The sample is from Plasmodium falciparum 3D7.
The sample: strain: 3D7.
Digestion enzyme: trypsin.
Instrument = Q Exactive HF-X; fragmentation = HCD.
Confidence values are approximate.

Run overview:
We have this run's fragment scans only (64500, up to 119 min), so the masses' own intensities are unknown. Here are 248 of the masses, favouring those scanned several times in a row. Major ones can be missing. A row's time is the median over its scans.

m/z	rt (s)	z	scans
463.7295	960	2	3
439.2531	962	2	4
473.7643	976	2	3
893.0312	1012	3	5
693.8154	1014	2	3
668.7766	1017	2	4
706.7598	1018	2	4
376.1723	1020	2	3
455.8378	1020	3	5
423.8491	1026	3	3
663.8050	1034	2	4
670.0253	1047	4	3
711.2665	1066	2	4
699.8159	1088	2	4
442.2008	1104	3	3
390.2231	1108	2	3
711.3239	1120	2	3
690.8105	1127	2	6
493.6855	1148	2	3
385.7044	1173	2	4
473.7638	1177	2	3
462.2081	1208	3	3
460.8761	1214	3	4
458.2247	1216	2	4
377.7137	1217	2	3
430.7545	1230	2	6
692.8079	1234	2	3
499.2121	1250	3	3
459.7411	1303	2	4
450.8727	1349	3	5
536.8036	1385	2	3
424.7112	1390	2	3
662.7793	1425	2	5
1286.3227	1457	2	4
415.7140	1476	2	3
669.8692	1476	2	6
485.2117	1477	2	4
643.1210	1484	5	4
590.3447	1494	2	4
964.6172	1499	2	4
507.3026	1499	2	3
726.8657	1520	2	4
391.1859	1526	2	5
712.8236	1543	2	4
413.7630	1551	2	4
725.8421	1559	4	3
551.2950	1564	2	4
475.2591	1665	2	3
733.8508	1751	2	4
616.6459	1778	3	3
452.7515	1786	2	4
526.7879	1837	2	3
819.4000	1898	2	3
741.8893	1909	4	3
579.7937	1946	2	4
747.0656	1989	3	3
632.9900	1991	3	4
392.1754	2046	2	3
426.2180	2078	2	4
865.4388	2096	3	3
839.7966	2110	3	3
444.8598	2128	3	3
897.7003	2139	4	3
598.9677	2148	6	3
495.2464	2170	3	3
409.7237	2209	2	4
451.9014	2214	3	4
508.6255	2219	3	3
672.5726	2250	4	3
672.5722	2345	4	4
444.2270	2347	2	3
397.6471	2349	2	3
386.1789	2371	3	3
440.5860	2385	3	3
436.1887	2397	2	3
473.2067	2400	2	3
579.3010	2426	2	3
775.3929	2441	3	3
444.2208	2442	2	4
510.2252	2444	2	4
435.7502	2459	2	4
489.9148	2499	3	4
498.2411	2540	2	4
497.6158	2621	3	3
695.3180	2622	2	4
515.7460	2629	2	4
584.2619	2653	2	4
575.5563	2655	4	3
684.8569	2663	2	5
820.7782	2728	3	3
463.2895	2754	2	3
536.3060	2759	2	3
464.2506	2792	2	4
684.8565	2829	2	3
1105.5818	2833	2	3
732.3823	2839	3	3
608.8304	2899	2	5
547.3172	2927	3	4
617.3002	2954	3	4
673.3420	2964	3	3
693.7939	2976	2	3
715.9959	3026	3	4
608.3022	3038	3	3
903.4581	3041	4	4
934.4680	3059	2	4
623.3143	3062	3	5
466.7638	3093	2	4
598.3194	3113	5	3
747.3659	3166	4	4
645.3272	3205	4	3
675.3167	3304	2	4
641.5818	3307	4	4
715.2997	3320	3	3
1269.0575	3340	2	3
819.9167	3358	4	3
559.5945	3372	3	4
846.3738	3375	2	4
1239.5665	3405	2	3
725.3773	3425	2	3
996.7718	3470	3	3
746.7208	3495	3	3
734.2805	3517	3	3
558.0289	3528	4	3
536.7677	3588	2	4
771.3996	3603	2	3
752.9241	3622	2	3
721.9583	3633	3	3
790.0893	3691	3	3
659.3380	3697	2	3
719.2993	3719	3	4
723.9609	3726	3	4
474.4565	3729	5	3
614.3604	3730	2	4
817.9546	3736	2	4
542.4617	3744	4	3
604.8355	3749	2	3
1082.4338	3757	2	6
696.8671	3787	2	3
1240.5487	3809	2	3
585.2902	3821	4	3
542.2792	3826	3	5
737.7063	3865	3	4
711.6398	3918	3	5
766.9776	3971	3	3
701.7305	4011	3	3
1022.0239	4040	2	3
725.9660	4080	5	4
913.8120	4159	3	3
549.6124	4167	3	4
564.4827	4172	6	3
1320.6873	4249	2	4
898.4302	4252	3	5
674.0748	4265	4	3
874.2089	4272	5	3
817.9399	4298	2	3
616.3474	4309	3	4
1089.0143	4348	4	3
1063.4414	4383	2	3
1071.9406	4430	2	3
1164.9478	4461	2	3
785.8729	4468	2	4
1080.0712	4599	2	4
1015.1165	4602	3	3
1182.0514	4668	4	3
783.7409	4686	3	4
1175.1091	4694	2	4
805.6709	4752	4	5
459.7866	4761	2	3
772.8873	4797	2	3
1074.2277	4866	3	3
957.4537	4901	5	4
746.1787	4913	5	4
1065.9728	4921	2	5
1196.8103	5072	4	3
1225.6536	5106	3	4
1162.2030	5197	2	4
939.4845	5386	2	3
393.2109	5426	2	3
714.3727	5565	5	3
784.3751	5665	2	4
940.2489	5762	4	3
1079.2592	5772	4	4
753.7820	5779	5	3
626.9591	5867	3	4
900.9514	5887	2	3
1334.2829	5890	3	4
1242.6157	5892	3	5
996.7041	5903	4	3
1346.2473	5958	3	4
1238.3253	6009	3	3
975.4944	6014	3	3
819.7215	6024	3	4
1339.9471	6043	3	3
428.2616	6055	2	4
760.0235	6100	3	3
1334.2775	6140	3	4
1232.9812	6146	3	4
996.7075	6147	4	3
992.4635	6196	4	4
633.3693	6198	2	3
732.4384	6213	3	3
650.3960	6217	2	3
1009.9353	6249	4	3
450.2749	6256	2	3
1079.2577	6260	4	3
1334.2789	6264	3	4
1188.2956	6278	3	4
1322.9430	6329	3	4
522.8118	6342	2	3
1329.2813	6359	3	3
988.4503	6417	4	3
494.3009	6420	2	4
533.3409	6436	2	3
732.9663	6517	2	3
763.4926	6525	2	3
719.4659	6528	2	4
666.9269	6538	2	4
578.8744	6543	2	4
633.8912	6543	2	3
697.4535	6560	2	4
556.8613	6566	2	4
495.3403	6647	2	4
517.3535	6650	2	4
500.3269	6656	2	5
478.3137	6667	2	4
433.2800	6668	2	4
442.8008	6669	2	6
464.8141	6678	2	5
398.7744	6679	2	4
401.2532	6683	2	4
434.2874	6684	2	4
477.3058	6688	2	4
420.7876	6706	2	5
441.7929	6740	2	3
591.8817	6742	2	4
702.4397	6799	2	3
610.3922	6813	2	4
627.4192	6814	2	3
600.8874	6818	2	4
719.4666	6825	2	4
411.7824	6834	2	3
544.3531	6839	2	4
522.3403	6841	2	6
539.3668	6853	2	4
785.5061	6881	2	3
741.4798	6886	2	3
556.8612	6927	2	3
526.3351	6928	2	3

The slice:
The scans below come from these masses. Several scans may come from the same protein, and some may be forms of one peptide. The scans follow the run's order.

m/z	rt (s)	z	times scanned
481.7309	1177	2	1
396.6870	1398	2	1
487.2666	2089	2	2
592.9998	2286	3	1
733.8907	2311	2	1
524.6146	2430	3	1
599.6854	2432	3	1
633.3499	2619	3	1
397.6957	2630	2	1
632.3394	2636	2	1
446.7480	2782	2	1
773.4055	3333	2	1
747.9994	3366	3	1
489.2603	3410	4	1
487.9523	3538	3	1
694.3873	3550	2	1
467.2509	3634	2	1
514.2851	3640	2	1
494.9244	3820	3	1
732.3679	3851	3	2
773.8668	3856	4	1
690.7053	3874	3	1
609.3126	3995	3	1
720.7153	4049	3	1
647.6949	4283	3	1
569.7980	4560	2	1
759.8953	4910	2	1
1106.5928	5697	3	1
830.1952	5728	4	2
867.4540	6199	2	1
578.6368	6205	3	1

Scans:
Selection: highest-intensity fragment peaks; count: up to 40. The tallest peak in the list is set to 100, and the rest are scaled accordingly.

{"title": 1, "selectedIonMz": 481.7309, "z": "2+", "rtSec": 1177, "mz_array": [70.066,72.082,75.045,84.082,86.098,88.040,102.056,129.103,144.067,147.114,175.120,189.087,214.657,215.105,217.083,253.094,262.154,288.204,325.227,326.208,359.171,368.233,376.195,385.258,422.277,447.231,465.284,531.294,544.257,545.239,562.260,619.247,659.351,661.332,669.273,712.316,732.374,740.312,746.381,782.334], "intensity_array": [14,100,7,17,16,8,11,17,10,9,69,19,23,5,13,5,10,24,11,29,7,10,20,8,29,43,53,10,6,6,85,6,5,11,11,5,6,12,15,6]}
Marked peaks: 175.120 [y1 +R]; 288.204 [y2 +I]; 531.294 [y4 +QD]; 659.351 [y5 +Q]; 746.381 [y6 +S]; 217.083 [b2 +DT]; 88.040 [a1]; 189.087 [a2]; 86.098 [immonium L/I]
Likeliest peptide: DTSQQDIR
ID confidence: 0.85
Alternative assignments: something else 0.15
Protein: RNA-binding protein, putative (PF3D7_1330800, Q8IE18)

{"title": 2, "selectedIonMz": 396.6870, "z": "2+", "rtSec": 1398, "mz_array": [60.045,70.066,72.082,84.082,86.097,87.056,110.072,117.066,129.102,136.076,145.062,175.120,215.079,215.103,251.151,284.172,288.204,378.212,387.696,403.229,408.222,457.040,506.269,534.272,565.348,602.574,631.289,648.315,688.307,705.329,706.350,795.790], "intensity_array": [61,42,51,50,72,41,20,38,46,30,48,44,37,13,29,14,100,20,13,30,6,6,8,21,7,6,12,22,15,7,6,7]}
Marked peaks: 175.120 [y1 +R]; 288.204 [y2 +L]; 403.229 [y3 +D]; 534.272 [y4 +M]; 648.315 [y5 +N]; 705.329 [y6 +G]; 145.062 [b2 +SG]; 631.289 [y5-NH3]; 688.307 [y6-NH3]; 60.045 [a1]; 117.066 [a2]; 86.097 [immonium L/I]; 87.056 [immonium N]
Likeliest peptide: SGNMDLR
ID confidence: 0.99
Protein: Myosin-A (MyoA, Q8IDR3)

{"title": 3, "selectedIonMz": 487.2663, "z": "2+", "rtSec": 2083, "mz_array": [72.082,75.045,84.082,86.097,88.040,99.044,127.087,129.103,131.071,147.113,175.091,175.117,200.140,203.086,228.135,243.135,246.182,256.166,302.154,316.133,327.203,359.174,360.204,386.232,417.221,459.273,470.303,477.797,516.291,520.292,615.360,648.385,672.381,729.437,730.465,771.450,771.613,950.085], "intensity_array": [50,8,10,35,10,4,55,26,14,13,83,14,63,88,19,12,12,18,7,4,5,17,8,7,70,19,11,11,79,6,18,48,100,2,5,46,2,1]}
Marked peaks: 175.117 [y1 +R]; 360.204 [y4 +AGG]; 417.221 [y5 +G]; 516.291 [y6 +V]; 615.360 [y7 +V]; 672.381 [y8 +G]; 771.450 [y9 +V]; 386.232 [y9^2]; 203.086 [b2 +AM]; 302.154 [b3 +V]; 359.174 [b4 +G]; 175.091 [a2]; 228.135 [internal-VGA]; 256.166 [internal-VGV]; 327.203 [internal-VVGA]; 72.082 [immonium V]
Likeliest peptide: AMVGVVGAGGR
ID confidence: 0.99
Protein: 60S ribosomal protein L2 (PF3D7_0516900, Q8I3T9)

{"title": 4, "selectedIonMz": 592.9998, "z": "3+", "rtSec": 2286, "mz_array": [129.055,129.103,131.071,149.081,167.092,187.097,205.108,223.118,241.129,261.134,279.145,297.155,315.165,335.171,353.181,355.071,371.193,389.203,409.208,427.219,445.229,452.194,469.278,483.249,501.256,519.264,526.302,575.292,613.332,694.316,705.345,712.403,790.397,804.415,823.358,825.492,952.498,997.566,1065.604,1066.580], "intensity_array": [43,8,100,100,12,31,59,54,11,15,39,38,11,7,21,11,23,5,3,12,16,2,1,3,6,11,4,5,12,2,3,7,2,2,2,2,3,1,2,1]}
Marked peaks: 469.278 [y4]; 526.302 [y5 +G]; 613.332 [y6 +S]; 712.403 [y7 +V]; 825.492 [y8 +I]; 997.566 [y10 +TA]; 952.498 [b9]; 1065.604 [b10 +I]; 129.103 [y1-H2O]
Likeliest peptide: VKTPQPETAIVSGPQPK
ID confidence: 0.90
Protein: 40S ribosomal protein S11 (PF3D7_0516200, A0A5K1K925)

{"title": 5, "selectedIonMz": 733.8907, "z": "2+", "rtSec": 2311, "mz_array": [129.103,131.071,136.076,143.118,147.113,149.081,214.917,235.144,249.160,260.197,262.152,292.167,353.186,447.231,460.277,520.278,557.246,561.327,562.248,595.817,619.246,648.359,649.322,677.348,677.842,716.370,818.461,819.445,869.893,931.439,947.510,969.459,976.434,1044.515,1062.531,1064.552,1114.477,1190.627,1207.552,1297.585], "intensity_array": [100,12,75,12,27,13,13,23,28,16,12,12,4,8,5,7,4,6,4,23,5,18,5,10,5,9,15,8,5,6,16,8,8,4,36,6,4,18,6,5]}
Marked peaks: 147.113 [y1 +K]; 260.197 [y2 +L]; 460.277 [y4 +AE]; 561.327 [y5 +T]; 648.359 [y6 +S]; 818.461 [y8 +GI]; 947.510 [y9 +E]; 1062.531 [y10 +D]; 1190.627 [y11 +K]; 595.817 [y11^2]; 677.348 [y12^2 +Y]; 520.278 [b4]; 649.322 [b5 +E]; 129.103 [y1-H2O]; 1044.515 [y10-H2O]; 249.160 [a2]; 292.167 [internal-YK]; 136.076 [immonium Y]
Likeliest peptide: LYKDEGISTAELK
ID confidence: 0.99
Protein: Myosin-A (MyoA, Q8IDR3)

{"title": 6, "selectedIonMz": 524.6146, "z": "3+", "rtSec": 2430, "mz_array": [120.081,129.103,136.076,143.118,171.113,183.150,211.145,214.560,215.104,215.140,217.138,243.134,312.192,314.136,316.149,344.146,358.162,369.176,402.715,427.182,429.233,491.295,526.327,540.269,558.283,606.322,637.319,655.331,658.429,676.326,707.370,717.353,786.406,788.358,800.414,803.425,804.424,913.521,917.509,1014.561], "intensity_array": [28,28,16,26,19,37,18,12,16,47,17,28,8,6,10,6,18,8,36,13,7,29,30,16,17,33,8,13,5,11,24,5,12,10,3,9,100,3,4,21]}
Marked peaks: 491.295 [y4]; 606.322 [y5 +D]; 707.370 [y6 +T]; 804.424 [y7 +P]; 402.715 [y7^2]; 917.509 [y8 +I]; 1014.561 [y9 +P]; 243.134 [b2 +IE]; 358.162 [b3 +D]; 558.283 [b5 +VT]; 655.331 [b6 +P]; 129.103 [y1-H2O]; 786.406 [y7-H2O]; 540.269 [b5-H2O]; 637.319 [b6-H2O]; 215.140 [a2]; 183.150 [internal-PI-CO]; 211.145 [internal-PI]; 215.104 [internal-DV]; 312.192 [internal-TPI]; 314.136 [internal-PTD]; 316.149 [internal-DVT]; 344.146 [internal-EDV]
Likeliest peptide: IEDVTPIPTDSTRK
ID confidence: 0.99
Protein: 40S ribosomal protein S11 (PF3D7_0516200, A0A5K1K925)

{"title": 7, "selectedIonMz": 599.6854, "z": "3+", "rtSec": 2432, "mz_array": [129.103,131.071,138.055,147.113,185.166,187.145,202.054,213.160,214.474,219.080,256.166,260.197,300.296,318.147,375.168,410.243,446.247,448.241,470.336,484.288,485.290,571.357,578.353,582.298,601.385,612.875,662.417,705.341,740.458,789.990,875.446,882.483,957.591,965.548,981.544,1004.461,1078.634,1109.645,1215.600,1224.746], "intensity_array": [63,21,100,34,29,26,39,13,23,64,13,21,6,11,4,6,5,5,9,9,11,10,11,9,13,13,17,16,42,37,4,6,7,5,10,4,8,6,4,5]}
Marked peaks: 147.113 [y1 +K]; 260.197 [y2 +L]; 187.145 [y3^2 +I]; 470.336 [y4 +P]; 1224.746 [y12]; 612.875 [y12^2]; 662.417 [y13^2 +V]; 740.458 [y15^2 +GV]; 789.990 [y16^2 +V]; 219.080 [b2 +AM(+15.99)]; 318.147 [b3 +V]; 375.168 [b4 +G]; 129.103 [y1-H2O]; 410.243 [b5-CH4SO]; 578.353 [precursor-CH4SO^3]; 256.166 [internal-VGV]
Likeliest peptide: AM(+15.99)VGVVGAGGRIDKPILK
ID confidence: 0.99
Protein: 60S ribosomal protein L2 (PF3D7_0516900, Q8I3T9)

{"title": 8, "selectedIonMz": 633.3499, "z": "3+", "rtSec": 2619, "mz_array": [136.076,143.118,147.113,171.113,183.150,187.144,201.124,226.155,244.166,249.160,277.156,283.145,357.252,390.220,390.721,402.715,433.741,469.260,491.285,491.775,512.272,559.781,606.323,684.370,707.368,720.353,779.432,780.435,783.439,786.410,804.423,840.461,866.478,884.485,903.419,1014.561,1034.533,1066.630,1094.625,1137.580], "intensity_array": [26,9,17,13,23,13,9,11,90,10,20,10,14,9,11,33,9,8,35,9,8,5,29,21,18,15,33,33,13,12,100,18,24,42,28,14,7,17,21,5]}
Against scan 6, the neutral mass is about 326.21 Da heavier. The peaks in common include that scan's y5, y6, y7, y7^2 and y9. Shifted by that mass: scan 6's b3 to 684.370 (b6 here), b5 to 884.485 (b8 here).
Marked peaks: 147.113 [y1 +K]; 606.323 [y5]; 707.368 [y6 +T]; 804.423 [y7 +P]; 402.715 [y7^2]; 1014.561 [y9 +PI]; 171.113 [b2 +IG]; 684.370 [b6]; 783.439 [b7 +V]; 884.485 [b8 +T]; 1094.625 [b10 +PI]; 866.478 [b8-H2O]; 433.741 [b8-H2O^2]; 143.118 [a2]; 1066.630 [a10]; 201.124 [internal-VT]
Likeliest peptide: IGRIEDVTPIPTDSTRK
ID confidence: 0.99
Protein: 40S ribosomal protein S11 (PF3D7_0516200, A0A5K1K925)

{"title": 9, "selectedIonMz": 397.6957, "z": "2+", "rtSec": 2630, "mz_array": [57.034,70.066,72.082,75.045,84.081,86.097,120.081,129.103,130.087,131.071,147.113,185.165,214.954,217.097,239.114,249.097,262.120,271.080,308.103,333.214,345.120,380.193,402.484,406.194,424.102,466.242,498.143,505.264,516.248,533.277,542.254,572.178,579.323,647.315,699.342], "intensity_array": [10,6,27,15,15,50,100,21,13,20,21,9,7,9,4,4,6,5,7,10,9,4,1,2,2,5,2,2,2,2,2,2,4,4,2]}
Marked peaks: none
Likeliest peptide: none found

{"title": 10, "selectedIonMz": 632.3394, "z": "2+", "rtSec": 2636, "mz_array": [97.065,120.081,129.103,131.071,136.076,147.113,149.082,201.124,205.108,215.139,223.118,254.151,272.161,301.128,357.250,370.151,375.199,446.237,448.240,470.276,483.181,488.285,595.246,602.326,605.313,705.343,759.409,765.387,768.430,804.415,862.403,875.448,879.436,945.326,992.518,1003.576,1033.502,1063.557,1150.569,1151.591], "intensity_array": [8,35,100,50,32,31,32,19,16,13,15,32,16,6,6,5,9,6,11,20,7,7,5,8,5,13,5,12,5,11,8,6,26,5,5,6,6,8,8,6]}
Marked peaks: 147.113 [y1 +K]; 375.199 [y3 +NN]; 488.285 [y4 +L]; 602.326 [y5 +N]; 765.387 [y6 +Y]; 879.436 [y7 +N]; 992.518 [y8 +I]; 1063.557 [y9 +A]; 201.124 [b2 +IS]; 272.161 [b3 +A]; 129.103 [y1-H2O]; 470.276 [y4-H2O]; 862.403 [y7-NH3]; 254.151 [b3-H2O]; 136.076 [immonium Y]
Likeliest peptide: ISAINYNLNNK
ID confidence: 0.99
Protein: Transcription elongation factor SPT6, putative (PF3D7_1406200, Q8IM32)

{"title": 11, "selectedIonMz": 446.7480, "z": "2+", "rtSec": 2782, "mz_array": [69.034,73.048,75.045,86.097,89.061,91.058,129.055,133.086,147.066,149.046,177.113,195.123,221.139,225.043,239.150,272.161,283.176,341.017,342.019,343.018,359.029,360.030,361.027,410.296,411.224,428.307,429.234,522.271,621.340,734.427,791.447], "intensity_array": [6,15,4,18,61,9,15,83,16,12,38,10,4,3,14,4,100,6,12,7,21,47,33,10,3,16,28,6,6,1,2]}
Marked peaks: 522.271 [y4]; 621.340 [y5 +V]; 272.161 [b3 +IAS]; 86.097 [immonium L/I]
Likeliest peptide: IASVNFNK
ID confidence: 0.30
Alternative assignments: something else 0.70
Protein: Uncharacterized protein (PF3D7_1407600, Q8IM18), if the peptide is right

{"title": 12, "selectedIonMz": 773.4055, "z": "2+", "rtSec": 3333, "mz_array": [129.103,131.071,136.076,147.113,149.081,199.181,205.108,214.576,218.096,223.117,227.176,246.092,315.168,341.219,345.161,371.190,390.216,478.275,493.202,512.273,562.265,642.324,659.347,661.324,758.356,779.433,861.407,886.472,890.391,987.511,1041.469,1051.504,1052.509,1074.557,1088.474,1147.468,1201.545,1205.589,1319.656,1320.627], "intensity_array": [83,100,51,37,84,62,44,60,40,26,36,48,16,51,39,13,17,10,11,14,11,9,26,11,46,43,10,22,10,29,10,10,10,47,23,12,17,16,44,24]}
Marked peaks: 659.347 [y6]; 886.472 [y8 +NI]; 987.511 [y9 +T]; 1074.557 [y10 +S]; 1205.589 [y11 +M]; 1319.656 [y12 +N]; 227.176 [b2 +II]; 341.219 [b3 +N]; 642.324 [b6-H2O]; 199.181 [a2]; 371.190 [internal-GAIE]
Likeliest peptide: IINMSTNINGAIER
ID confidence: 0.90
Protein: Asparagine-rich protein (PF3D7_0410800, Q9U0I0)

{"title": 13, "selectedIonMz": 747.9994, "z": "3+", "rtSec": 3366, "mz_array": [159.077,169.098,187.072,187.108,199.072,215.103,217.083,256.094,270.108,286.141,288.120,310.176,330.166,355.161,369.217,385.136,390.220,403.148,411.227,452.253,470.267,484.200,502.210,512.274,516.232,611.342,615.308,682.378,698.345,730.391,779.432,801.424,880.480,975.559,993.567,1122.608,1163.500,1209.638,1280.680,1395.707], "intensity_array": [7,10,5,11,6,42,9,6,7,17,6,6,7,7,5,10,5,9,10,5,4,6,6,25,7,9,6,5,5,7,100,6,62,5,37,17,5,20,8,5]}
Marked peaks: 730.391 [y7]; 801.424 [y8 +A]; 187.072 [b2 +AD]; 1163.500 [b11]; 502.210 [b9-H2O^2]; 159.077 [a2]
Likeliest peptide: ADRDESSPYAAMM(+15.99)AAQDVAAR
ID confidence: 0.35
Alternative assignments: ADRDESSPYAAM(+15.99)MAAQDVAAR 0.25; something else 0.40
Positional isomers that this scan does not fully resolve.
Protein: 40S ribosomal protein S11 (PF3D7_0516200, A0A5K1K925), if the peptide is right

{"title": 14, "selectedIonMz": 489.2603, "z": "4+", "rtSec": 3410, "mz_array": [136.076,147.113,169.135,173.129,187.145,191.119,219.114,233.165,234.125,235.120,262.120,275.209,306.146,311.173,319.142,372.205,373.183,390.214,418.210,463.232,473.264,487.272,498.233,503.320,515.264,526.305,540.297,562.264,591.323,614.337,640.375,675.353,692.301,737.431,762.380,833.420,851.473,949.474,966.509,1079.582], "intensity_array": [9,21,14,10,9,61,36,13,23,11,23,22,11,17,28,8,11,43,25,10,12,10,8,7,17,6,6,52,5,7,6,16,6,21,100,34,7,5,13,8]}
Marked peaks: 147.113 [y1 +K]; 275.209 [y2 +K]; 503.320 [y4 +ID]; 640.375 [y5 +H]; 737.431 [y6 +P]; 851.473 [y7 +N]; 966.509 [y8 +D]; 1079.582 [y9 +L]; 540.297 [y9^2]; 262.120 [b2 +FN]; 319.142 [b3 +G]; 418.210 [b4 +V]; 515.264 [b5 +P]; 614.337 [b6 +V]; 949.474 [y8-NH3]; 498.233 [b5-NH3]; 234.125 [a2]; 390.214 [a4]; 487.272 [a5]; 311.173 [internal-PVN]; 463.232 [internal-PHID]; 591.323 [internal-PHIDK]
Likeliest peptide: FNGVPVNFLDNPHIDKK
ID confidence: 0.99
Protein: RNA-binding protein, putative (PF3D7_1330800, Q8IE18)

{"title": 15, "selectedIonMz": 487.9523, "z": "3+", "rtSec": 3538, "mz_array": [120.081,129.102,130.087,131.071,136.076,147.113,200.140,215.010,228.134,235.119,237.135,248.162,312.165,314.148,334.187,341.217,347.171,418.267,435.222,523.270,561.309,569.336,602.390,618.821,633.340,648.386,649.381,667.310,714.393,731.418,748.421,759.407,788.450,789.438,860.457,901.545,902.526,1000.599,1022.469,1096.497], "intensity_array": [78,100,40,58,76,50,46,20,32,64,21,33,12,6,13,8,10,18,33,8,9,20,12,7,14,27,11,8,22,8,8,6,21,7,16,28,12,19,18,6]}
Marked peaks: 147.113 [y1 +K]; 248.162 [y2 +T]; 418.267 [y4 +GI]; 602.390 [y6 +IA]; 788.450 [y8 +GE]; 901.545 [y9 +L]; 1000.599 [y10 +V]; 569.336 [y11^2 +H]; 228.134 [b2 +IN]; 561.309 [b5 +PHV]; 731.418 [b7 +LG]; 860.457 [b8 +E]; 129.102 [y1-H2O]; 130.087 [y1-NH3]; 714.393 [b7-NH3]; 200.140 [a2]; 334.187 [internal-PHV]; 633.340 [internal-PHVLGE]
Likeliest peptide: INPHVLGEIAGITK
ID confidence: 0.99
Protein: Exported protein 3 (PF3D7_1024800, Q8IJF6)

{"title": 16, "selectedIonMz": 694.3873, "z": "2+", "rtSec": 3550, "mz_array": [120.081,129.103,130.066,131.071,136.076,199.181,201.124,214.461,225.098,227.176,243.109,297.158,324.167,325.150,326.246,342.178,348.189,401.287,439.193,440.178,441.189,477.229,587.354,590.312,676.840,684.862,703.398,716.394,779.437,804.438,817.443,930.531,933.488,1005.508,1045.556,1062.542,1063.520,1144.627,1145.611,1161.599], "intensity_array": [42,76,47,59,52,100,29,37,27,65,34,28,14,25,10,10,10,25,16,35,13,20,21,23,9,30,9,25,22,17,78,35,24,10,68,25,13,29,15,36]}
Marked peaks: 348.189 [y3 +NSK]; 477.229 [y4 +E]; 590.312 [y5 +I]; 703.398 [y6 +I]; 804.438 [y7 +T]; 933.488 [y8 +E]; 1062.542 [y9 +E]; 1161.599 [y10 +V]; 227.176 [b2 +LI]; 326.246 [b3 +V]; 129.103 [y1-H2O]; 199.181 [a2]
Likeliest peptide: LIVEETIIENSK
ID confidence: 0.99
Protein: ATP-dependent RNA helicase, putative (PF3D7_0602100, C6KSM1)
Probable co-eluting peptide: QNVDITEADIIR (2+), giving 243.109 [b2]; 342.178 [b3]; 401.287 [y3]; 587.354 [y5]; 716.394 [y6]; 817.443 [y7]; 930.531 [y8]; 1045.556 [y9]; 1144.627 [y10]

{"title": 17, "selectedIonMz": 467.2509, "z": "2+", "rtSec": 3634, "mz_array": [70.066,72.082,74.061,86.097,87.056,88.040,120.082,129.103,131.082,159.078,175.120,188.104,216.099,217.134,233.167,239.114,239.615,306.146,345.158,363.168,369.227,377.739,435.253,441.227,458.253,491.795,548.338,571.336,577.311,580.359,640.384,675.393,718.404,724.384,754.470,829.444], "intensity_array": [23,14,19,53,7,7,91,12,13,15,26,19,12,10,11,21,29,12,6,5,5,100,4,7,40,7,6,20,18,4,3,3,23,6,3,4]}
Marked peaks: 175.120 [y1 +R]; 458.253 [y3 +PW]; 571.336 [y4 +L]; 718.404 [y5 +F]; 216.099 [b2 +NT]; 363.168 [b3 +F]; 441.227 [y3-NH3]; 345.158 [b3-H2O]; 87.056 [a1]; 188.104 [a2]; 70.066 [immonium P]; 74.061 [immonium T]; 86.097 [immonium L/I]; 120.082 [immonium F]
Likeliest peptide: NTFLPWR
ID confidence: 0.95
Protein: Exported protein 3 (PF3D7_1024800, Q8IJF6)

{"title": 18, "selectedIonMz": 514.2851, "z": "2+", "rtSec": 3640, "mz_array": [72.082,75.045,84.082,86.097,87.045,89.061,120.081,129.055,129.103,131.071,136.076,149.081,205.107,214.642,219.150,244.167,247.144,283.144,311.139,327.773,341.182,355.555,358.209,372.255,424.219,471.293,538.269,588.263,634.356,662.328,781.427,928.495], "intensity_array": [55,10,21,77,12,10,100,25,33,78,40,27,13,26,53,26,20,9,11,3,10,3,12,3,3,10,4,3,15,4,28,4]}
Marked peaks: 244.167 [y2 +PK]; 358.209 [y3 +N]; 471.293 [y4 +I]; 634.356 [y5 +Y]; 781.427 [y6 +F]; 928.495 [y7 +F]; 247.144 [b2 +VF]; 129.103 [y1-H2O]; 341.182 [y3-NH3]; 219.150 [a2]; 283.144 [internal-FY-CO]; 311.139 [internal-FY]; 538.269 [internal-FYIN]; 72.082 [immonium V]; 84.082 [immonium K-NH3]; 86.097 [immonium L/I]; 120.081 [immonium F]; 136.076 [immonium Y]
Likeliest peptide: VFFYINPK
ID confidence: 0.99
Protein: Asparagine-rich protein (PF3D7_0410800, Q9U0I0)

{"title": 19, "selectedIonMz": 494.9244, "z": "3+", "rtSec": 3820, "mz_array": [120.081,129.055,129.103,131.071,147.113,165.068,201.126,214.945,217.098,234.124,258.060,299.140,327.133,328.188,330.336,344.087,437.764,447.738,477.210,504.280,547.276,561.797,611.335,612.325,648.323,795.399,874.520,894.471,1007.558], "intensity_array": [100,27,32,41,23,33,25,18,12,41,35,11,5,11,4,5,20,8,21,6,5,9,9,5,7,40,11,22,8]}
Marked peaks: 147.113 [y1 +K]; 648.323 [y5]; 795.399 [y6 +F]; 894.471 [y7 +V]; 447.738 [y7^2]; 1007.558 [y8 +I]; 504.280 [y8^2]; 561.797 [y9^2 +D]; 611.335 [y10^2 +V]; 129.103 [y1-H2O]; 234.124 [a2]; 328.188 [internal-VDI]; 120.081 [immonium F]
Likeliest peptide: NFVDIVFERESK
ID confidence: 0.99
Protein: Myosin-A (MyoA, Q8IDR3)

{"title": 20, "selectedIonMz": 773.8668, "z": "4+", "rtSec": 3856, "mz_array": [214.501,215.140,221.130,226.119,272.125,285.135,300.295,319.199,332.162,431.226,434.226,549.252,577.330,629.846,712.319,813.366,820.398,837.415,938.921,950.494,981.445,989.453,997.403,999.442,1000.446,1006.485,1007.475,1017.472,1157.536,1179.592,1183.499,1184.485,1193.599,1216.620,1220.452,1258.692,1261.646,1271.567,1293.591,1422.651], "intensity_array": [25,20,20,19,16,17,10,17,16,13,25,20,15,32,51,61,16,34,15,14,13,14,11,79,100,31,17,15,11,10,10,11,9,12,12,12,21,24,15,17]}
Marked peaks: 577.330 [y5]; 837.415 [y7 +EM]; 950.494 [y8 +I]; 1293.591 [y11 +DNN]; 1422.651 [y12 +E]; 938.921 [y15^2 +YYQ]; 1006.485 [b9]; 1216.620 [b11 +PL]; 820.398 [y7-NH3]; 989.453 [b9-NH3]; 431.226 [internal-STNK]
Likeliest peptide: DAMNNPHLLPLYYQEDNNIEMSTNKK
ID confidence: 0.90
Protein: Inner membrane complex protein 1e, putative (PF3D7_0304100, O97229)

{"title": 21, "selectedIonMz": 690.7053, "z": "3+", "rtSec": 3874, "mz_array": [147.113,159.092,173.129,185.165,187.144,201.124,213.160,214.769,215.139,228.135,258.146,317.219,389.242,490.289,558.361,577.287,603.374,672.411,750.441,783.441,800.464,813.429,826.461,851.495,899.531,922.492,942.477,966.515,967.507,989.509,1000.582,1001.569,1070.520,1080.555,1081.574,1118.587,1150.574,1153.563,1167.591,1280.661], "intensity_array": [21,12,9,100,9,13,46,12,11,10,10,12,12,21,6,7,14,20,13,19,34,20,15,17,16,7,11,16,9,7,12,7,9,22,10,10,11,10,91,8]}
Marked peaks: 147.113 [y1 +K]; 317.219 [y3 +GL]; 558.361 [y5 +LQ]; 672.411 [y6 +N]; 800.464 [y7 +Q]; 899.531 [y8 +V]; 1000.582 [y9 +T]; 813.429 [b7]; 942.477 [b8 +E]; 1070.520 [b9 +Q]; 783.441 [y7-NH3]; 1153.563 [b10-H2O]; 577.287 [b10-H2O^2]; 159.092 [immonium W]
Likeliest peptide: KGVWNLDEQTVQNLQGLK
ID confidence: 0.99
Protein: GTPase-activating protein, putative (PF3D7_0804900, Q8IAP4)
Probable co-eluting peptide: VLSNDTFLTLEK (2+), giving 213.160 [b2]; 389.242 [y3]; 490.289 [y4]; 603.374 [y5]; 750.441 [y6]; 851.495 [y7]; 966.515 [y8]; 1080.555 [y9]; 1167.591 [y10]

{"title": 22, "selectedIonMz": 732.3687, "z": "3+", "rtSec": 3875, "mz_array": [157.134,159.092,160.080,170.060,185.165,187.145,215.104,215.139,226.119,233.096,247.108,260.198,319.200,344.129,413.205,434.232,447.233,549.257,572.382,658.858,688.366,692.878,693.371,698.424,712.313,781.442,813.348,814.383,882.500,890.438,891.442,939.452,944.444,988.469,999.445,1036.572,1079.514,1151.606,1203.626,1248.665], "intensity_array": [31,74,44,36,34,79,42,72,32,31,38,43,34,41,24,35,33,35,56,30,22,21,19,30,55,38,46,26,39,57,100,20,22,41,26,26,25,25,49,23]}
Marked peaks: 260.198 [y2 +IK]; 1036.572 [y8]; 1151.606 [y9 +D]; 233.096 [b2 +MT]; 344.129 [b3-H2O]
Likeliest peptide: MTEIINDNLDYNEIKEIK
ID confidence: 0.60
Alternative assignments: something else 0.40
Protein: Reticulocyte-binding protein homolog 2a (RH2a, Q8IDX6) (or a close relative), if the peptide is right

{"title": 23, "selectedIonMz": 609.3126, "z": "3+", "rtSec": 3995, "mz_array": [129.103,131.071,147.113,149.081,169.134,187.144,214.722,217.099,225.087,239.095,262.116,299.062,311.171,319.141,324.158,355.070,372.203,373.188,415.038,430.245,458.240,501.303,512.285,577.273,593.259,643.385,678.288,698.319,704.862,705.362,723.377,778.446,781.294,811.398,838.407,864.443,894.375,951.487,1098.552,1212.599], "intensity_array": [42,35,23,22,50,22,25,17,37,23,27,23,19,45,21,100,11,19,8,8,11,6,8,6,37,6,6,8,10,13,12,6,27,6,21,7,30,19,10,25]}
Compared with scan 14, this peptide measures about 128.10 Da lighter. Shared peaks include scan 14's b2, b3 and y1. Shifted by that mass: that scan's y5 to 512.285 (y4 here), y7 to 723.377 (y6 here), y8 to 838.407 (y7 here), y9 to 951.487 (y8 here).
Marked peaks: 147.113 [y1 +K]; 512.285 [y4 +HID]; 723.377 [y6 +NP]; 838.407 [y7 +D]; 951.487 [y8 +L]; 1098.552 [y9 +F]; 1212.599 [y10 +N]; 704.862 [y12^2 +PV]; 262.116 [b2 +FN]; 319.141 [b3 +G]; 129.103 [y1-H2O]; 705.362 [y6-H2O]; 311.171 [internal-PVN]; 458.240 [internal-PVNF]
Likeliest peptide: FNGVPVNFLDNPHIDK
ID confidence: 0.99
Protein: RNA-binding protein, putative (PF3D7_1330800, Q8IE18)

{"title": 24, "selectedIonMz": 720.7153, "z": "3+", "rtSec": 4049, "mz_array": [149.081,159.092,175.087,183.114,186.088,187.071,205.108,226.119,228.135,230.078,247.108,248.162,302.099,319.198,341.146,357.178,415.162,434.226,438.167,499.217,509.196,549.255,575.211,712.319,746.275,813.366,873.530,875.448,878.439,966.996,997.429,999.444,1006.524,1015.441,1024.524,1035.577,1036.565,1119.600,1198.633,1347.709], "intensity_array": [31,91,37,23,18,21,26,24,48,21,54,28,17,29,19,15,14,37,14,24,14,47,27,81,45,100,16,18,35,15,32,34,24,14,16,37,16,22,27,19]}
Marked peaks: 878.439 [y7]; 1006.524 [y8 +K]; 1119.600 [y9 +L]; 1347.709 [y11 +DI]; 966.996 [y16^2]; 228.135 [b2 +IN]; 357.178 [b3 +E]
Likeliest peptide: INETQNIDILKNEFNNIK
ID confidence: 0.90
Protein: Reticulocyte-binding protein homolog 2a (RH2a, Q8IDX6) (or a close relative)

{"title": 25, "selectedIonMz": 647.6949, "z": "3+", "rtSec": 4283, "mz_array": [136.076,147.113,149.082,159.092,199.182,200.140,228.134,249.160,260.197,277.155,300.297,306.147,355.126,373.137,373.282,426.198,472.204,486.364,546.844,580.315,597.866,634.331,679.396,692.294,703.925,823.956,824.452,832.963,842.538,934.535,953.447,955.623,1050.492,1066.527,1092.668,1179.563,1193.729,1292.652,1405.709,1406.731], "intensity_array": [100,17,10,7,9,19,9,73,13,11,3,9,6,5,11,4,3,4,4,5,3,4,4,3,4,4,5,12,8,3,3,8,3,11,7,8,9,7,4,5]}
Marked peaks: 147.113 [y1 +K]; 260.197 [y2 +L]; 373.282 [y3 +L]; 486.364 [y4 +I]; 842.538 [y7 +NEI]; 955.623 [y8 +I]; 546.844 [y9^2 +H]; 1193.729 [y10 +T]; 703.925 [y12^2 +NV]; 832.963 [y14^2 +EE]; 277.155 [b2 +YI]; 823.956 [y14-H2O^2]; 824.452 [y14-NH3^2]; 249.160 [a2]; 200.140 [internal-IN-CO]; 228.134 [internal-IN]; 355.126 [internal-EEN-H2O]; 373.137 [internal-EEN]; 472.204 [internal-EENV]; 136.076 [immonium Y]
Likeliest peptide: YIEENVTHINEIILLK
ID confidence: 0.99
Protein: Reticulocyte-binding protein homolog 2a (RH2a, Q8IDX6) (or a close relative)

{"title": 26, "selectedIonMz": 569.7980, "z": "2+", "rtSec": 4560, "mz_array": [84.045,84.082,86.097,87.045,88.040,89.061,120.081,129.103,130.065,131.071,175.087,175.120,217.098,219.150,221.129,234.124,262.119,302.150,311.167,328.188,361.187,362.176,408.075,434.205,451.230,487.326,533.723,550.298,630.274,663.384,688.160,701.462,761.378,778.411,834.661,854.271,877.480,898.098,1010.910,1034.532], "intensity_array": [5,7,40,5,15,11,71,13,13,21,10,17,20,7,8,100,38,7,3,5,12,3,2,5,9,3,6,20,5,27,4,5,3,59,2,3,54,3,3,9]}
Relative to scan 19, the neutral mass is about 344.17 Da lighter. Shifted by that mass: that scan's y6 to 451.230 (y3 here), y7 to 550.298 (y4 here), y8 to 663.384 (y5 here).
Marked peaks: 175.120 [y1 +R]; 451.230 [y3 +FE]; 550.298 [y4 +V]; 663.384 [y5 +I]; 778.411 [y6 +D]; 877.480 [y7 +V]; 262.119 [b2 +NF]; 361.187 [b3 +V]; 434.205 [y3-NH3]; 761.378 [y6-NH3]; 234.124 [a2]; 328.188 [internal-VDI]; 84.045 [immonium E-H2O]; 86.097 [immonium L/I]; 88.040 [immonium D]; 120.081 [immonium F]
Likeliest peptide: NFVDIVFER
ID confidence: 0.99
Protein: Myosin-A (MyoA, Q8IDR3)

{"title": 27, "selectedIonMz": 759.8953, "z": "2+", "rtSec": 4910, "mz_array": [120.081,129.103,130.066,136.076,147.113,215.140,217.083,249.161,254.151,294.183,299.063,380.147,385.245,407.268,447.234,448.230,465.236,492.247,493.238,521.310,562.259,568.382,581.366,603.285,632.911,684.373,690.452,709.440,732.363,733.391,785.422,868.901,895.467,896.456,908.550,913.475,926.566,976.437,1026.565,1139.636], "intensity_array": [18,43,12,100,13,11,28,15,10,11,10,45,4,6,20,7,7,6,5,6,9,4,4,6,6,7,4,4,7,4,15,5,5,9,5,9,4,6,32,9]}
Marked peaks: 147.113 [y1 +K]; 294.183 [y2 +F]; 407.268 [y3 +I]; 521.310 [y4 +N]; 684.373 [y5 +Y]; 785.422 [y6 +T]; 913.475 [y7 +Q]; 1026.565 [y8 +L]; 1139.636 [y9 +I]; 217.083 [b2 +TD]; 380.147 [b3 +Y]; 493.238 [b4 +I]; 129.103 [y1-H2O]; 895.467 [y7-H2O]; 896.456 [y7-NH3]; 465.236 [a4]; 492.247 [internal-TYNI]; 120.081 [immonium F]; 136.076 [immonium Y]
Likeliest peptide: TDYILQTYNIFK
ID confidence: 0.99
Protein: Reticulocyte-binding protein homolog 2a (RH2a, Q8IDX6) (or a close relative)

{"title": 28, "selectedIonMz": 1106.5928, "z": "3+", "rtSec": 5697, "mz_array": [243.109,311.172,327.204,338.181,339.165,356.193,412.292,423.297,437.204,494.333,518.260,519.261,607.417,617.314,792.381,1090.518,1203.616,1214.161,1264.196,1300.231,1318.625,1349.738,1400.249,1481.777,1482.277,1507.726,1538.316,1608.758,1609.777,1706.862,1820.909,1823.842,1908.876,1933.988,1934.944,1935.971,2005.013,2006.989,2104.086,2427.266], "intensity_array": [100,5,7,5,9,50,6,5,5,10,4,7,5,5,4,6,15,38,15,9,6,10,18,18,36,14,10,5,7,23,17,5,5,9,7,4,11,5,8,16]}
Marked peaks: 1090.518 [y9]; 1203.616 [y10 +L]; 1318.625 [y11 +D]; 1609.777 [y13 +YK]; 1706.862 [y14 +P]; 1820.909 [y15 +N]; 1933.988 [y16 +I]; 2005.013 [y17 +A]; 2104.086 [y18 +V]; 2427.266 [y21 +PLI]; 1214.161 [y21^2]; 1349.738 [y24^2 +TAV]; 1400.249 [y25^2 +T]; 1481.777 [y26^2 +Y]; 1538.316 [y27^2 +I]; 243.109 [b2 +NQ]; 356.193 [b3 +I]; 519.261 [b4 +Y]; 792.381 [b7 +TTA]; 338.181 [b3-H2O]; 339.165 [b3-NH3]; 423.297 [internal-VPLI]; 437.204 [internal-YTTA]; 494.333 [internal-PLIVA]; 607.417 [internal-PLIVAI]; 1482.277 [y26^2 13C]
Likeliest peptide: NQIYTTAVPLIVAINPYKDLGNTTNEWIR
ID confidence: 0.99
Protein: Myosin-A (MyoA, Q8IDR3)

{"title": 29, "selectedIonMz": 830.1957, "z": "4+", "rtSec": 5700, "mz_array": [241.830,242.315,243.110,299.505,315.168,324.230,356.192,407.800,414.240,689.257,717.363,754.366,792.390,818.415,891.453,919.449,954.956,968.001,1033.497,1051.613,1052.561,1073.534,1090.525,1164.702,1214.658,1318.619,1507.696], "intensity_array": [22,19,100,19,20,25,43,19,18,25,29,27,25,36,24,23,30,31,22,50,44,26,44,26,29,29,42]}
The same neutral mass as scan 28, in a different charge state and at about the same time. Shared peaks include that scan's b2, b3, b7, y9 and y11.
Marked peaks: 717.363 [y5]; 818.415 [y6 +T]; 919.449 [y7 +T]; 1033.497 [y8 +N]; 1090.525 [y9 +G]; 1318.619 [y11 +DL]; 1052.561 [y18^2]; 243.110 [b2 +NQ]; 356.192 [b3 +I]; 792.390 [b7]; 891.453 [b8 +V]; 1214.658 [b11 +PLI]; 324.230 [internal-PLI]
Likeliest peptide: NQIYTTAVPLIVAINPYKDLGNTTNEWIR
ID confidence: 0.90
Protein: Myosin-A (MyoA, Q8IDR3)

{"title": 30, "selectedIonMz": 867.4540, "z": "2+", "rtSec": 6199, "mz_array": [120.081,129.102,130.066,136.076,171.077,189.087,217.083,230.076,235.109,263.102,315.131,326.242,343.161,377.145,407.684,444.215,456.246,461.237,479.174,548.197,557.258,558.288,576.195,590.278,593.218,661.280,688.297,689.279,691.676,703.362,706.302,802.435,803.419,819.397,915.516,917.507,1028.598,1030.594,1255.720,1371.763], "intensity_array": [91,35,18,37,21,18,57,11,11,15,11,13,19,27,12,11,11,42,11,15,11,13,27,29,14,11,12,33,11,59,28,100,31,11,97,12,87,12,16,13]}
Marked peaks: 461.237 [y4]; 590.278 [y5 +E]; 703.362 [y6 +L]; 802.435 [y7 +V]; 915.516 [y8 +I]; 1028.598 [y9 +L]; 1255.720 [y11 +NL]; 217.083 [b2 +TD]; 479.174 [b4 +FD]; 593.218 [b5 +N]; 706.302 [b6 +L]; 819.397 [b7 +L]; 129.102 [y1-H2O]; 444.215 [y4-NH3]; 576.195 [b5-NH3]; 688.297 [b6-H2O]; 689.279 [b6-NH3]; 189.087 [a2]; 230.076 [internal-DN]; 235.109 [internal-DF-CO]; 263.102 [internal-DF]; 315.131 [internal-ENA]; 326.242 [internal-LIV]; 343.161 [internal-DNL]; 377.145 [internal-FDN]; 456.246 [internal-DNLL]; 120.081 [immonium F]
Likeliest peptide: TDFDNLLIVLENAEK
ID confidence: 0.99
Protein: Reticulocyte-binding protein homolog 2a (RH2a, Q8IDX6) (or a close relative)

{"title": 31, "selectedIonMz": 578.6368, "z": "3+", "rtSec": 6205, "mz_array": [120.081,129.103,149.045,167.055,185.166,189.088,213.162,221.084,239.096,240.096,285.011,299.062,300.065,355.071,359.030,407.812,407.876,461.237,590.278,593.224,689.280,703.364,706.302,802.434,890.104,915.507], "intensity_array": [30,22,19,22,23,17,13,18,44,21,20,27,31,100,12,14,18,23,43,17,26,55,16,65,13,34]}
Same neutral mass as scan 30, in a different charge state and at about the same time. Shared peaks include that scan's b5, b6, y4, y5, y6, y7 and y8.
Marked peaks: 461.237 [y4]; 590.278 [y5 +E]; 703.364 [y6 +L]; 802.434 [y7 +V]; 915.507 [y8 +I]; 593.224 [b5]; 706.302 [b6 +L]; 129.103 [y1-H2O]; 689.280 [b6-NH3]; 189.088 [a2]; 185.166 [internal-IV-CO]; 213.162 [internal-IV]; 120.081 [immonium F]
Likeliest peptide: TDFDNLLIVLENAEK
ID confidence: 0.99
Protein: Reticulocyte-binding protein homolog 2a (RH2a, Q8IDX6) (or a close relative)

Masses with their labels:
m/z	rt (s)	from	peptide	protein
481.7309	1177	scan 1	DTSQQDIR	RNA-binding protein, putative (Q8IE18)
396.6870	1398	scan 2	SGNMDLR	MyoA
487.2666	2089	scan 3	AMVGVVGAGGR	60S ribosomal protein L2 (Q8I3T9)
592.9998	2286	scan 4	VKTPQPETAIVSGPQPK	40S ribosomal protein S11 (A0A5K1K925)
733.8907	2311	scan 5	LYKDEGISTAELK	MyoA
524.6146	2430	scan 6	IEDVTPIPTDSTRK	40S ribosomal protein S11 (A0A5K1K925)
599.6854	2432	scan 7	AM(+15.99)VGVVGAGGRIDKPILK	60S ribosomal protein L2 (Q8I3T9)
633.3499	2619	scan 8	IGRIEDVTPIPTDSTRK	40S ribosomal protein S11 (A0A5K1K925)
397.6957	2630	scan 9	unknown	-
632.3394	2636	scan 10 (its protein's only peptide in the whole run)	ISAINYNLNNK	Transcription elongation factor SPT6, putative (Q8IM32) (rests on one peptide)
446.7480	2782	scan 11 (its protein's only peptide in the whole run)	IASVNFNK (only a guess)	Uncharacterized protein (Q8IM18), if the peptide is right (rests on one peptide)
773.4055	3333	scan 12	IINMSTNINGAIER	Asparagine-rich protein (Q9U0I0)
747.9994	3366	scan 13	ADRDESSPYAAMM(+15.99)AAQDVAAR (only a guess)	40S ribosomal protein S11 (A0A5K1K925), if the peptide is right
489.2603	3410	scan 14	FNGVPVNFLDNPHIDKK	RNA-binding protein, putative (Q8IE18)
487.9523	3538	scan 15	INPHVLGEIAGITK	Exported protein 3 (Q8IJF6)
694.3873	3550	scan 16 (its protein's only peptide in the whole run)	LIVEETIIENSK	ATP-dependent RNA helicase, putative (C6KSM1) (rests on one peptide)
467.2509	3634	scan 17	NTFLPWR	Exported protein 3 (Q8IJF6)
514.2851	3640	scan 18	VFFYINPK	Asparagine-rich protein (Q9U0I0)
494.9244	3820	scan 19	NFVDIVFERESK	MyoA
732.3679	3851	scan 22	MTEIINDNLDYNEIKEIK (uncertain)	RH2a (or a close relative), if the peptide is right
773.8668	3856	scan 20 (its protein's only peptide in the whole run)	DAMNNPHLLPLYYQEDNNIEMSTNKK	Inner membrane complex protein 1e, putative (O97229) (rests on one peptide)
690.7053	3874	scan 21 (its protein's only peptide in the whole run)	KGVWNLDEQTVQNLQGLK	GTPase-activating protein, putative (Q8IAP4) (rests on one peptide)
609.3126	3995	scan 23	FNGVPVNFLDNPHIDK	RNA-binding protein, putative (Q8IE18)
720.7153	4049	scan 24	INETQNIDILKNEFNNIK	RH2a (or a close relative)
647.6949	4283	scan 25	YIEENVTHINEIILLK	RH2a (or a close relative)
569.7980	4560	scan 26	NFVDIVFER	MyoA
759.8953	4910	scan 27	TDYILQTYNIFK	RH2a (or a close relative)
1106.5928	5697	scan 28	NQIYTTAVPLIVAINPYKDLGNTTNEWIR	MyoA
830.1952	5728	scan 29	NQIYTTAVPLIVAINPYKDLGNTTNEWIR	MyoA
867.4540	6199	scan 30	TDFDNLLIVLENAEK	RH2a (or a close relative)
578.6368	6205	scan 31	TDFDNLLIVLENAEK	RH2a (or a close relative)

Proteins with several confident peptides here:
- Scans 1, 14 and 23: 3 peptides of RNA-binding protein, putative (PF3D7_1330800, Q8IE18). These scans cover residues 417-433 and 442-449 of its 596 residues.
- Scans 2, 5, 19, 26, 28 and 29: 5 peptides of Myosin-A (MyoA, Q8IDR3). These scans cover residues 124-152, 213-219 and 496-520 of its 818 residues.
- Scans 3 and 7: 2 peptides of 60S ribosomal protein L2 (PF3D7_0516900, Q8I3T9). These scans cover residues 164-181 of its 260 residues.
- Scans 4, 6 and 8: 3 peptides of 40S ribosomal protein S11 (PF3D7_0516200, A0A5K1K925). These scans cover residues 6-22 and 126-142 of its 151 residues. Scan 13 may belong here too.
- Scans 12 and 18: 2 peptides of Asparagine-rich protein (PF3D7_0410800, Q9U0I0). These scans cover residues 443-456 and 858-865 of its 1298 residues.
- Scans 15 and 17: 2 peptides of Exported protein 3 (PF3D7_1024800, Q8IJF6). These scans cover residues 647-653 and 912-925 of its 1464 residues.
- Scans 24, 25, 27, 30 and 31: 4 peptides of Reticulocyte-binding protein homolog 2a (RH2a, Q8IDX6). These scans cover residues 222-236, 556-567, 631-646 and 2345-2362 of its 3130 residues. Each could also come from a close relative. Scan 22 may belong here too.